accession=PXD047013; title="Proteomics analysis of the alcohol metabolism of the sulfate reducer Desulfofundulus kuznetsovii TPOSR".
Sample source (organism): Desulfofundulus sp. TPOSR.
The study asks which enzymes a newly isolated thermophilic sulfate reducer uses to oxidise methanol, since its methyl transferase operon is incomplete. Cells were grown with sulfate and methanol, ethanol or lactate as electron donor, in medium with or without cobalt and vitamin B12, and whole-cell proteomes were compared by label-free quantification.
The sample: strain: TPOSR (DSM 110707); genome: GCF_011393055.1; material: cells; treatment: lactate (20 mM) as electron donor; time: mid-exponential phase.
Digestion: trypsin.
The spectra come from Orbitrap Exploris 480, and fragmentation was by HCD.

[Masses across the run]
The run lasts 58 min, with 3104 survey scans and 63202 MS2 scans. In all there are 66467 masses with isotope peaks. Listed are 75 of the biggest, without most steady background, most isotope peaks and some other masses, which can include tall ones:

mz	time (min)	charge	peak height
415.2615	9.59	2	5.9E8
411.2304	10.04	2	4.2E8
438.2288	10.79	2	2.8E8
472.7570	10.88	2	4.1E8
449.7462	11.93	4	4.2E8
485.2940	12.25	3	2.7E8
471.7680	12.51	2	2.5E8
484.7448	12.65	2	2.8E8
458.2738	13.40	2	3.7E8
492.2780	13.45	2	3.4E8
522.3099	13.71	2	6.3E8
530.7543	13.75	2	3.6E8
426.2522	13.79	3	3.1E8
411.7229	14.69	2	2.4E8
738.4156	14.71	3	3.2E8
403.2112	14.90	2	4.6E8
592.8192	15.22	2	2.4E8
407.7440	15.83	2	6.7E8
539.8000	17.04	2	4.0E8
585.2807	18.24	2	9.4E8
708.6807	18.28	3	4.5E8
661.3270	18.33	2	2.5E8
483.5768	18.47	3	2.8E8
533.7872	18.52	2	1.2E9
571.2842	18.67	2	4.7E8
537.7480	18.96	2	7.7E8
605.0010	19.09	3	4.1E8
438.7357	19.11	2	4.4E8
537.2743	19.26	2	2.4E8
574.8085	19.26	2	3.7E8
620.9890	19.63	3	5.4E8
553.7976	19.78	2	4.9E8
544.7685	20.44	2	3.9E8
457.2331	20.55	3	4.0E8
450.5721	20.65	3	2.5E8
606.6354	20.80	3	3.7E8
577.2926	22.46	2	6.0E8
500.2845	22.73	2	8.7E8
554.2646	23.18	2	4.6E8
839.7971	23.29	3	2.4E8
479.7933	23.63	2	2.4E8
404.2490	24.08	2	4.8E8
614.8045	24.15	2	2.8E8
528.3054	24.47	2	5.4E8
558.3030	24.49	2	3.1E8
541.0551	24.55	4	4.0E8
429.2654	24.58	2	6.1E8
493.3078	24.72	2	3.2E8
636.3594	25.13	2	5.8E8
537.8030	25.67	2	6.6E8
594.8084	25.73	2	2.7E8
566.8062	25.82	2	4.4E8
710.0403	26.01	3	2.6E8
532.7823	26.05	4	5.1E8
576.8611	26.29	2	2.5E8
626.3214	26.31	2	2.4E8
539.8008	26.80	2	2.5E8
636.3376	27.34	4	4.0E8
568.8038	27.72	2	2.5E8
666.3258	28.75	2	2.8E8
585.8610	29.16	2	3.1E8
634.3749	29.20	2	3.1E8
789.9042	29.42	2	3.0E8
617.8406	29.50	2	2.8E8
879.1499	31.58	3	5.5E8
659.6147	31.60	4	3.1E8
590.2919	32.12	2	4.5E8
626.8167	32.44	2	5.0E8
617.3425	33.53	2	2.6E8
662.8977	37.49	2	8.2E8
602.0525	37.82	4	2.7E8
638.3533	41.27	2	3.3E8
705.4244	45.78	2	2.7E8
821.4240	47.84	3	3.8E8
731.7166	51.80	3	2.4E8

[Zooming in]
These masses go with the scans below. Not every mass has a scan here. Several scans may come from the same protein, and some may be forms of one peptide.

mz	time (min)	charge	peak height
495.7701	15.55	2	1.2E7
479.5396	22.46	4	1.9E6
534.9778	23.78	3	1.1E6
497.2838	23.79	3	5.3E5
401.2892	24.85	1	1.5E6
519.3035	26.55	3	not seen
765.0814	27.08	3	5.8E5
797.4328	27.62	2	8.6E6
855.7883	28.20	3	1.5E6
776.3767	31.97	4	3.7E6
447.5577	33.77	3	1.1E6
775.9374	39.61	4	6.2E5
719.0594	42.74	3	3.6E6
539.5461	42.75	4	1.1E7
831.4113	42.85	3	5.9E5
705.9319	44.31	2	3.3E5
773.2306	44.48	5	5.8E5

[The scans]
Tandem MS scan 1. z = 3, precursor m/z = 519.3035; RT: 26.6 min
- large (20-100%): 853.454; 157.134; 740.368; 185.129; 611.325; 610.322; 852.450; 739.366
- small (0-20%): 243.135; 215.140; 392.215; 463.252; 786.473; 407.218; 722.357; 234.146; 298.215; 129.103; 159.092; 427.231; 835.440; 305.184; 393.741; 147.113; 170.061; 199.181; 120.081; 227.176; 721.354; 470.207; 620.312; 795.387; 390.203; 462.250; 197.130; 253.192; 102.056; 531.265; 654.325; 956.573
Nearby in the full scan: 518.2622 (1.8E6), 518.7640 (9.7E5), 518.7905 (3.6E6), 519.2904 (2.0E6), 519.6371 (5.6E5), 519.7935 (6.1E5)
Rank 1: WGAATLAVPVKDTVK
Certainty: 90%
Could also be: nothing close
Identified fragments:
* 147.11 = y1+
* 462.25 = y4+
* 786.47 = y7+
* 393.74 = y7++
* 956.57 = y9+
* 129.10 = y1-H2O+
* 159.09 = imm W
Looks chimeric with: AILEFASASK, 2+, precursor 518.79. Ions: b2+ 185.13, y2+ 234.15, b3+ 298.22, y3+ 305.18, y4+ 392.22, y5+ 463.25, y6+ 610.32, y7+ 739.37, y8+ 852.45

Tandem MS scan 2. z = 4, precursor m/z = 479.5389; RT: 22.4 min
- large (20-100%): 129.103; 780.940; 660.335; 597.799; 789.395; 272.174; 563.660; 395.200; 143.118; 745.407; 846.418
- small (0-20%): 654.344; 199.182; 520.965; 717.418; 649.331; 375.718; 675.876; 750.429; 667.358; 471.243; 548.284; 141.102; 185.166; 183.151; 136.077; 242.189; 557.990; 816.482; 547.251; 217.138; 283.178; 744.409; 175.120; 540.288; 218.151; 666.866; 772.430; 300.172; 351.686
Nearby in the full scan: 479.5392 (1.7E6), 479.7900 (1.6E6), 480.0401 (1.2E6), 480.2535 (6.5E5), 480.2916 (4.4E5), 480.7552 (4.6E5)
Rank 1: ILKPIQDKYVEELKAK
Certainty: 90%
Could also be: nothing close
Identified fragments:
* 218.15 = y2+
* 717.42 = y6+
* 816.48 = y7+
* 675.88 = y11++
* 780.94 = y13++
* 520.97 = y13+++
* 563.66 = y14+++
* 129.10 = y1-H2O+
* 666.87 = y11-H2O++
* 667.36 = y11-NH3++
* 772.43 = y13-NH3++
* 199.18 = a2+
* 136.08 = imm Y

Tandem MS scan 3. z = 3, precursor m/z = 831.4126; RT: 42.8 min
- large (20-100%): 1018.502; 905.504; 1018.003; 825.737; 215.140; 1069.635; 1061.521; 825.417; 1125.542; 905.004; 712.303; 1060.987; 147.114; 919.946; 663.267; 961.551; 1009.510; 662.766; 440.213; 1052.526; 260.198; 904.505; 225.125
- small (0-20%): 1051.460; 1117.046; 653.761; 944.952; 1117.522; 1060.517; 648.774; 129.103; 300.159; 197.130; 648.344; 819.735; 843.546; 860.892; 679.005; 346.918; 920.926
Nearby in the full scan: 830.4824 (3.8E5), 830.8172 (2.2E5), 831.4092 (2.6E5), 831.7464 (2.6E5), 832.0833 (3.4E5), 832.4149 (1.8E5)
Rank 1: ELGASPVGMPMSEVPEALQTGIIK, carrying a calcium ion in place of two protons (+37.947 Da) at an undetermined site
Certainty: 40%
Could also be: nothing close
Identified fragments:
* 147.11 = y1+
* 260.20 = y2+
* 843.55 = y8+
* 1069.64 = y10+
* 919.95 = y17++
* 1018.00 = y19++
* 1061.52 = y20++
* 1125.54 = y22++
* 300.16 = b3+
* 129.10 = y1-H2O+
* 1009.51 = y19-NH3++
* 1052.53 = y20-H2O++
* 1117.05 = y22-NH3++
* 225.13 = b2-H2O+
* 440.21 = b5-H2O+
* 215.14 = a2+
* 825.42 = precursor-H2O+++
* 825.74 = precursor-NH3+++
* 197.13 = internal PV
* 1018.50 = y19++ M+1

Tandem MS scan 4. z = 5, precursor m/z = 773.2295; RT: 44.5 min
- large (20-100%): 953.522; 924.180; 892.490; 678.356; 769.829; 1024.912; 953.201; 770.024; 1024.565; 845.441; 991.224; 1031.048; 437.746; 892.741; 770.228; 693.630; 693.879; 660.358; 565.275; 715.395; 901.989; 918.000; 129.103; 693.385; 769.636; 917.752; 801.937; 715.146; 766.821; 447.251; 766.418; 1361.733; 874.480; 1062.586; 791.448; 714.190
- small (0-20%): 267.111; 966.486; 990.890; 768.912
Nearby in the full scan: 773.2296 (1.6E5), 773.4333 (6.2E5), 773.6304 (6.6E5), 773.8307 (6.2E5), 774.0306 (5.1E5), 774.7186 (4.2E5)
Rank 1: EHGLQIITLSPEEKAAWDKILKPIQDKYVEELK
Certainty: 90%
Could also be: nothing close
Identified fragments:
* 1361.73 = y11+
* 924.18 = y23+++
* 953.20 = y24+++
* 990.89 = y25+++
* 1024.57 = y26+++
* 267.11 = b2+
* 565.28 = b5+
* 678.36 = b6+
* 791.45 = b7+
* 892.49 = b8+
* 129.10 = y1-H2O+
* 660.36 = b6-H2O+
* 874.48 = b8-H2O+
* 437.75 = b8-H2O++
* 769.64 = precursor-H2O^5
* 769.83 = precursor-NH3^5
* 770.02 = precursor-NH3^5 M+1
* 770.23 = precursor-NH3^5 M+2
* 991.22 = y25+++ M+1

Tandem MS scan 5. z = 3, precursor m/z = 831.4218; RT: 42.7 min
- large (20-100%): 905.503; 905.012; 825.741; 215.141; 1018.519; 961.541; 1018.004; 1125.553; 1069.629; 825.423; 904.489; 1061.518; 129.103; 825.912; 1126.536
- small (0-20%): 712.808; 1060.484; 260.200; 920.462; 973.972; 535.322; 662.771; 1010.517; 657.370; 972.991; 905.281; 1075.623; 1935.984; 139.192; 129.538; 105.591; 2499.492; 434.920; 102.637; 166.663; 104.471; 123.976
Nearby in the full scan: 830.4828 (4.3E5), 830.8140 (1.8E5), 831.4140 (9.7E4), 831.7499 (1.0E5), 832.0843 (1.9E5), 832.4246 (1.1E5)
Rank 1: ELGASPVGMPM[Oxidation]SEVPEALQTGIIK and a sodium ion in place of a proton (+21.982 Da), position not fixed by the fragments
Certainty: 35%
Could also be: nothing close
Identified fragments:
* 260.20 = y2+
* 1069.63 = y10+
* 535.32 = y10++
* 825.91 = y15++
* 1018.00 = y19++
* 1061.52 = y20++
* 1125.55 = y22++
* 129.10 = y1-H2O+
* 215.14 = a2+
* 825.42 = precursor-H2O+++
* 825.74 = precursor-NH3+++

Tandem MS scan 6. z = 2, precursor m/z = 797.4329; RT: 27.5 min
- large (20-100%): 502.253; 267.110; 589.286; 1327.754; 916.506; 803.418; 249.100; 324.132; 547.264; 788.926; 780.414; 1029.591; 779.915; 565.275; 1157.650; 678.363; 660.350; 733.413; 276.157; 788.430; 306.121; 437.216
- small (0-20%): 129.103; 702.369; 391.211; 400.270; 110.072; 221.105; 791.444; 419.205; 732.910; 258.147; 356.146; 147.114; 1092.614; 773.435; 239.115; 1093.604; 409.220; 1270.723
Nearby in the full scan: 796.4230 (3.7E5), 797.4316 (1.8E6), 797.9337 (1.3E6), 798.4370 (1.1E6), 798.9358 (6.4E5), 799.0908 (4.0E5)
Relative to scan 4, this peptide measures about 2268.26 Da lighter. Shared peaks include that scan's b2+, b5+, b6+ and b7+.
Rank 1: EHGLQIITLSPEEK
Certainty: 99%
Could also be: nothing close
Identified fragments:
* 147.11 = y1+
* 276.16 = y2+
* 502.25 = y4+
* 589.29 = y5+
* 702.37 = y6+
* 803.42 = y7+
* 916.51 = y8+
* 1029.59 = y9+
* 1157.65 = y10+
* 1270.72 = y11+
* 1327.75 = y12+
* 732.91 = y13++
* 267.11 = b2+
* 324.13 = b3+
* 437.22 = b4+
* 565.28 = b5+
* 678.36 = b6+
* 791.44 = b7+
* 1092.61 = b10+
* 129.10 = y1-H2O+
* 258.15 = y2-H2O+
* 249.10 = b2-H2O+
* 306.12 = b3-H2O+
* 419.21 = b4-H2O+
* 547.26 = b5-H2O+
* 660.35 = b6-H2O+
* 773.44 = b7-H2O+
* 239.12 = a2+
* 409.22 = a4+
* 788.43 = precursor-H2O++
* 788.93 = precursor-NH3++
* 356.15 = internal PEE
* 110.07 = imm H
* 733.41 = y13++ M+1

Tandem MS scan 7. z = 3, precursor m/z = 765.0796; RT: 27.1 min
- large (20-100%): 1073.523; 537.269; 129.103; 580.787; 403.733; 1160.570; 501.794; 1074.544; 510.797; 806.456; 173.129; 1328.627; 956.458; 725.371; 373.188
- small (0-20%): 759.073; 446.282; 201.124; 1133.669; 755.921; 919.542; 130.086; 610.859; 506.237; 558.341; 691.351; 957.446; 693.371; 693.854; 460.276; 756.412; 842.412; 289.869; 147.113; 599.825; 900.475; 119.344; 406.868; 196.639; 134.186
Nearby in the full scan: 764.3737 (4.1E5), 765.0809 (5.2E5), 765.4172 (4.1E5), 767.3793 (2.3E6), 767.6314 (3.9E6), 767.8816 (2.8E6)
Rank 1: KEHGLQIITLSPEEKAAWDK
Certainty: 90%
Could also be: nothing close
Identified fragments:
* 147.11 = y1+
* 1073.52 = y9+
* 537.27 = y9++
* 1160.57 = y10+
* 580.79 = y10++
* 693.37 = b6+
* 806.46 = b7+
* 403.73 = b7++
* 919.54 = b8+
* 460.28 = b8++
* 510.80 = b9++
* 1133.67 = b10+
* 610.86 = b11++
* 129.10 = y1-H2O+
* 130.09 = y1-NH3+
* 1074.54 = y19-NH3++
* 501.79 = b9-H2O++
* 558.34 = b10-H2O++
* 759.07 = precursor-H2O+++
* 173.13 = internal LS-CO
* 201.12 = internal LS

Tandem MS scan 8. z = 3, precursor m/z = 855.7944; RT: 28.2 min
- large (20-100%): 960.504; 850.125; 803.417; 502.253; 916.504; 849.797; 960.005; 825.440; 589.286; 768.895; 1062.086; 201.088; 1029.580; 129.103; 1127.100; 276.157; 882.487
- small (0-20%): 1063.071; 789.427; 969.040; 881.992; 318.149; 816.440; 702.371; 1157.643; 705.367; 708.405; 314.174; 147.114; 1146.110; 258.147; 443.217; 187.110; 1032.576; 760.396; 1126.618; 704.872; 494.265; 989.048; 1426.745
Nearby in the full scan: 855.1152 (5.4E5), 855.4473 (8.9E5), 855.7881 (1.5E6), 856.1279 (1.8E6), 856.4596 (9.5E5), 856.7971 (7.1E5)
Relative to scan 6, this peptide measures about 971.51 Da heavier. Shared peaks include scan 6's y2+, y4+, y5+, y6+, y7+, y8+, y9+ and y10+.
Rank 1: EALEWSKKEHGLQIITLSPEEK
Certainty: 99%
Could also be: nothing close
Identified fragments:
* 147.11 = y1+
* 276.16 = y2+
* 502.25 = y4+
* 589.29 = y5+
* 702.37 = y6+
* 803.42 = y7+
* 916.50 = y8+
* 1029.58 = y9+
* 1157.64 = y10+
* 969.04 = y17++
* 1062.09 = y18++
* 1126.62 = y19++
* 201.09 = b2+
* 314.17 = b3+
* 443.22 = b4+
* 704.87 = b12++
* 768.90 = b13++
* 825.44 = b14++
* 881.99 = b15++
* 989.05 = b17++
* 1032.58 = b18++
* 129.10 = y1-H2O+
* 258.15 = y2-H2O+
* 760.40 = b13-NH3++
* 816.44 = b14-H2O++
* 849.80 = precursor-H2O+++
* 850.13 = precursor-NH3+++
* 705.37 = b12++ M+1
* 882.49 = b15++ M+1

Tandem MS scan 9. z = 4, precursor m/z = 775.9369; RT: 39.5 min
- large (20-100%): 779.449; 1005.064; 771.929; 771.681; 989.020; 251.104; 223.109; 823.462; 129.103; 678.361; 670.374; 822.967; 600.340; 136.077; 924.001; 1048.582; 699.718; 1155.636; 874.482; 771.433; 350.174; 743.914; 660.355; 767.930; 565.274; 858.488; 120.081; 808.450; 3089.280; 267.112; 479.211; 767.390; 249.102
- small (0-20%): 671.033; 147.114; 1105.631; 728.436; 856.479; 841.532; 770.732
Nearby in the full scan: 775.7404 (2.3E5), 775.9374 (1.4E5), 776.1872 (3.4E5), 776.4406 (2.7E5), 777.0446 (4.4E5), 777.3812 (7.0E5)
Relative to scan 4, this peptide measures about 761.39 Da lighter. Recurring here: that scan's b2+, b5+ and b6+. Moved by the same mass, divided by the ion's charge: scan 4's y11+ to 600.34 (y5+ here), y23+++ to 670.37 (y17+++ here).
Rank 1: EHGLQIITLSPEEKAAWDKILKPIQDK
Certainty: 90%
Could also be: nothing close
Identified fragments:
* 147.11 = y1+
* 600.34 = y5+
* 728.44 = y6+
* 1005.06 = y17++
* 670.37 = y17+++
* 1048.58 = y18++
* 1155.64 = y20++
* 267.11 = b2+
* 565.27 = b5+
* 678.36 = b6+
* 129.10 = y1-H2O+
* 249.10 = b2-H2O+
* 660.36 = b6-H2O+
* 874.48 = b8-H2O+
* 771.43 = precursor-H2O++++
* 771.68 = precursor-NH3++++
* 771.93 = precursor-NH3++++ M+1

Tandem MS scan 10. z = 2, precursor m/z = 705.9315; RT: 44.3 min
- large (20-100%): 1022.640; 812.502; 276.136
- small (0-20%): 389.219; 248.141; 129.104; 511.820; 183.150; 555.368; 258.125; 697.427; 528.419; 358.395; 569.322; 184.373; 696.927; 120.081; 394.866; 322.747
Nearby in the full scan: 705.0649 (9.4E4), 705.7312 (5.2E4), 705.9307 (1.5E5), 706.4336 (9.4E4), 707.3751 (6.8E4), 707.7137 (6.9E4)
Rank 1: QFLPLSGLPVLAR
Certainty: 90%
Could also be: nothing close
Identified fragments:
* 555.37 = y5+
* 812.50 = y8+
* 1022.64 = y10+
* 511.82 = y10++
* 276.14 = b2+
* 389.22 = b3+
* 258.13 = b2-H2O+
* 248.14 = a2+
* 696.93 = precursor-H2O++
* 697.43 = precursor-NH3++
* 120.08 = imm F

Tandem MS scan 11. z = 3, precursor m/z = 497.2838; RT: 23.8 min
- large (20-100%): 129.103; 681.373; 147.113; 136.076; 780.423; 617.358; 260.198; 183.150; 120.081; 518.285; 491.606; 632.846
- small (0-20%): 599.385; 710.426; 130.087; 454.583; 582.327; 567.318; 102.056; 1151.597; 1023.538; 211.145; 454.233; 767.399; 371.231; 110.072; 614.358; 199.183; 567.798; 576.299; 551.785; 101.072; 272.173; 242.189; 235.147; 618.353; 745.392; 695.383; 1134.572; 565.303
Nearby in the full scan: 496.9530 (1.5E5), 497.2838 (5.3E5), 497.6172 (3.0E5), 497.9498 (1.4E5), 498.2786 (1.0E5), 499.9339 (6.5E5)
Rank 1: KPIQDKYVEELK
Certainty: 99%
Could also be: nothing close
Identified fragments:
* 147.11 = y1+
* 260.20 = y2+
* 518.29 = y4+
* 617.36 = y5+
* 780.42 = y6+
* 1023.54 = y8+
* 1151.60 = y9+
* 576.30 = y9++
* 632.85 = y10++
* 681.37 = y11++
* 454.58 = y11+++
* 582.33 = b5+
* 710.43 = b6+
* 129.10 = y1-H2O+
* 130.09 = y1-NH3+
* 242.19 = y2-H2O+
* 371.23 = y3-H2O+
* 1134.57 = y9-NH3+
* 567.80 = y9-NH3++
* 565.30 = b5-NH3+
* 491.61 = precursor-NH3+++
* 183.15 = internal PI-CO
* 211.15 = internal PI
* 454.23 = internal PIQD
* 745.39 = internal PIQDKY
* 101.07 = imm Q
* 102.06 = imm E
* 136.08 = imm Y

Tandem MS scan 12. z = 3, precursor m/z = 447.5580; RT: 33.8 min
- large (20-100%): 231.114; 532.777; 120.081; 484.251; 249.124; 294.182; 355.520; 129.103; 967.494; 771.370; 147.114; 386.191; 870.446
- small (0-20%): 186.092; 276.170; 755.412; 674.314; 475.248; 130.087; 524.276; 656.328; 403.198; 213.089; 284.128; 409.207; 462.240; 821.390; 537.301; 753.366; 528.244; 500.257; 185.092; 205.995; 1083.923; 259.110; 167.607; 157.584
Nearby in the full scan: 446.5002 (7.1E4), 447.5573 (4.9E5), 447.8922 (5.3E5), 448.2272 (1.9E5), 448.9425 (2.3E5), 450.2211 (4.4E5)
Rank 1: EFPPDAFKDFK
Certainty: 99%
Could also be: nothing close
Identified fragments:
* 147.11 = y1+
* 294.18 = y2+
* 409.21 = y3+
* 537.30 = y4+
* 755.41 = y6+
* 870.45 = y7+
* 967.49 = y8+
* 484.25 = y8++
* 532.78 = y9++
* 355.52 = y9+++
* 129.10 = y1-H2O+
* 130.09 = y1-NH3+
* 276.17 = y2-H2O+
* 475.25 = y8-H2O++
* 259.11 = b2-H2O+
* 249.12 = a2+
* 185.09 = internal PD-CO
* 213.09 = internal PD
* 284.13 = internal PDA
* 462.24 = internal DAFK
* 528.24 = internal PPDAF
* 674.31 = internal PDAFKD
* 120.08 = imm F

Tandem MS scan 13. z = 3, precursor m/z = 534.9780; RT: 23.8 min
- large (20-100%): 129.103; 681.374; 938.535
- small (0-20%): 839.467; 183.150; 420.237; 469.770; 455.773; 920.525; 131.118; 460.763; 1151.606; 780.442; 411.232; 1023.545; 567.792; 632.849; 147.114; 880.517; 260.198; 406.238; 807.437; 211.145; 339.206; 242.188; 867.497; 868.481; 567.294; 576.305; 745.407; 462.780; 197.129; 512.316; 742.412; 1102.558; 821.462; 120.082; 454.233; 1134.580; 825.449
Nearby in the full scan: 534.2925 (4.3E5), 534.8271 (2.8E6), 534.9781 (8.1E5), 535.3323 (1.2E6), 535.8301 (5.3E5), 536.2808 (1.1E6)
Against scan 11, the neutral mass is about 113.08 Da heavier. The peaks in common include scan 11's y1+, y2+, y8+, y9+, y9++, y10++ and y11++.
Rank 1: LKPIQDKYVEELK
Certainty: 99%
Could also be: nothing close
Identified fragments:
* 147.11 = y1+
* 260.20 = y2+
* 1023.55 = y8+
* 1151.61 = y9+
* 576.31 = y9++
* 632.85 = y10++
* 681.37 = y11++
* 242.19 = b2+
* 129.10 = y1-H2O+
* 1134.58 = y9-NH3+
* 567.29 = y9-H2O++
* 567.79 = y9-NH3++
* 339.21 = b6-H2O++
* 454.23 = internal PIQD

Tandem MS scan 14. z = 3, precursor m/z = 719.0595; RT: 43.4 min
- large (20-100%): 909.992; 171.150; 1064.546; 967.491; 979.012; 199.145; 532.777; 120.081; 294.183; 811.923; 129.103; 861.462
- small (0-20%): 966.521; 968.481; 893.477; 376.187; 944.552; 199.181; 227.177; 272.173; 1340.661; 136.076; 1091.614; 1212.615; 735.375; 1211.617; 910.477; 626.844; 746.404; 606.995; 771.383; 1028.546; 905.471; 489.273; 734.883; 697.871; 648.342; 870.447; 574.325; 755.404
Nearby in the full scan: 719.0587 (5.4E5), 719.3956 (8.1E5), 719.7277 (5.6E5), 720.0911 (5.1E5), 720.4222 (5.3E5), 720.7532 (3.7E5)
Relative to scan 12, the neutral mass is about 814.50 Da heavier. The peaks in common include that scan's y2+, y6+, y7+, y8+ and y9++.
Rank 1: VVFDLIKEFPPDAFKDFK
Certainty: 99%
Could also be: nothing close
Identified fragments:
* 294.18 = y2+
* 755.40 = y6+
* 870.45 = y7+
* 967.49 = y8+
* 1064.55 = y9+
* 532.78 = y9++
* 1211.62 = y10+
* 1340.66 = y11+
* 734.88 = y12++
* 905.47 = y15++
* 979.01 = y16++
* 1028.55 = y17++
* 199.15 = b2+
* 574.33 = b5+
* 944.55 = b8+
* 1091.61 = b9+
* 129.10 = y1-H2O+
* 171.15 = a2+
* 199.18 = internal LI-CO
* 227.18 = internal LI
* 376.19 = internal FDL
* 489.27 = internal FDLI
* 120.08 = imm F
* 1212.62 = y10+ M+1

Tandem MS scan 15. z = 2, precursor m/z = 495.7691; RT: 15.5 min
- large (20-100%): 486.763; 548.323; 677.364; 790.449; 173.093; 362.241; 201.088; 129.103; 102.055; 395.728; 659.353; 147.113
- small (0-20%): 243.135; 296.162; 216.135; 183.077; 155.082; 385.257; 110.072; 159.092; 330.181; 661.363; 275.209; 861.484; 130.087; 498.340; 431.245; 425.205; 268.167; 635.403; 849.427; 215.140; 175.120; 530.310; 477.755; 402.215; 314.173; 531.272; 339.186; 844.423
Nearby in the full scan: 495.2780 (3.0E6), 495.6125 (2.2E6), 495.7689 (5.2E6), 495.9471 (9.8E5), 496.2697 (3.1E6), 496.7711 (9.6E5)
Relative to scan 8, the neutral mass is about 1574.84 Da lighter. Shared peaks include that scan's b2+, b3+ and y1+.
Rank 1: EALEWSKK
Certainty: 99%
Could also be: nothing close
Identified fragments:
* 147.11 = y1+
* 275.21 = y2+
* 362.24 = y3+
* 548.32 = y4+
* 677.36 = y5+
* 339.19 = y5++
* 790.45 = y6+
* 395.73 = y6++
* 861.48 = y7+
* 431.25 = y7++
* 201.09 = b2+
* 314.17 = b3+
* 844.42 = b7+
* 129.10 = y1-H2O+
* 130.09 = y1-NH3+
* 530.31 = y4-H2O+
* 659.35 = y5-H2O+
* 330.18 = y5-H2O++
* 183.08 = b2-H2O+
* 296.16 = b3-H2O+
* 425.21 = b4-H2O+
* 102.06 = a1+
* 173.09 = a2+
* 486.76 = precursor-H2O++
* 215.14 = internal LE-CO
* 216.14 = internal SK
* 243.14 = internal LE
* 402.22 = internal WSK
* 159.09 = imm W
Looks chimeric with: RVYGGQSTHLPLR, 3+, precursor 495.28. Ions: y1+ 175.12, y3+ 385.26, y4+ 498.34, y5+ 635.40, b8+ 849.43

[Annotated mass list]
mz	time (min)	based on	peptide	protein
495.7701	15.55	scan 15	EALEWSKK	TRAP-type C4-dicarboxylate transport system, substrate-binding protein (A0A1M6APT6)
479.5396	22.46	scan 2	ILKPIQDKYVEELKAK	TRAP-type C4-dicarboxylate transport system, substrate-binding protein (A0A1M6APT6)
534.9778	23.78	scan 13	LKPIQDKYVEELK	TRAP-type C4-dicarboxylate transport system, substrate-binding protein (A0A1M6APT6)
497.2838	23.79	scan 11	KPIQDKYVEELK	TRAP-type C4-dicarboxylate transport system, substrate-binding protein (A0A1M6APT6)
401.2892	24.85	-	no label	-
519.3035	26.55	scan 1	WGAATLAVPVKDTVK	ispDF
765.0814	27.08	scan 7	KEHGLQIITLSPEEKAAWDK	TRAP-type C4-dicarboxylate transport system, substrate-binding protein (A0A1M6APT6)
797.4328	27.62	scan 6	EHGLQIITLSPEEK	TRAP-type C4-dicarboxylate transport system, substrate-binding protein (A0A1M6APT6)
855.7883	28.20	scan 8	EALEWSKKEHGLQIITLSPEEK	TRAP-type C4-dicarboxylate transport system, substrate-binding protein (A0A1M6APT6)
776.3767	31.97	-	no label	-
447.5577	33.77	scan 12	EFPPDAFKDFK	TRAP-type C4-dicarboxylate transport system, substrate-binding protein (A0A1M6APT6)
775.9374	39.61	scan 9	EHGLQIITLSPEEKAAWDKILKPIQDK	TRAP-type C4-dicarboxylate transport system, substrate-binding protein (A0A1M6APT6)
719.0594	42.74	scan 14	VVFDLIKEFPPDAFKDFK	TRAP-type C4-dicarboxylate transport system, substrate-binding protein (A0A1M6APT6)
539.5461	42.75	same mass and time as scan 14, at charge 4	VVFDLIKEFPPDAFKDFK	TRAP-type C4-dicarboxylate transport system, substrate-binding protein (A0A1M6APT6)
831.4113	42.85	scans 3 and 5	ELGASPVGMPMSEVPEALQTGIIK and a calcium ion in place of two protons (+37.947 Da), position not fixed by the fragments (only a guess)	TRAP-type C4-dicarboxylate transport system, substrate-binding protein (A0A1M6APT6), if the peptide is right
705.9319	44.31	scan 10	QFLPLSGLPVLAR	ispDF
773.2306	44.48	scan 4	EHGLQIITLSPEEKAAWDKILKPIQDKYVEELK	TRAP-type C4-dicarboxylate transport system, substrate-binding protein (A0A1M6APT6)

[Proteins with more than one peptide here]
- Scans 1 and 10: 2 peptides of Bifunctional enzyme IspD/IspF (ispDF, A0A1M6G339, Desulfofundulus thermosubterraneus). These scans cover residues 24-36 and 128-142 of its 395 residues.
- Scans 2, 4, 6, 7, 8, 9, 11, 12, 13, 14 and 15: 11 peptides of TRAP-type C4-dicarboxylate transport system, substrate-binding protein (SAMN02745219_00230, A0A1M6APT6, Desulfofundulus thermosubterraneus). These scans cover residues 136-153 and 289-331 of its 352 residues. Scans 3 and 5 may belong here too.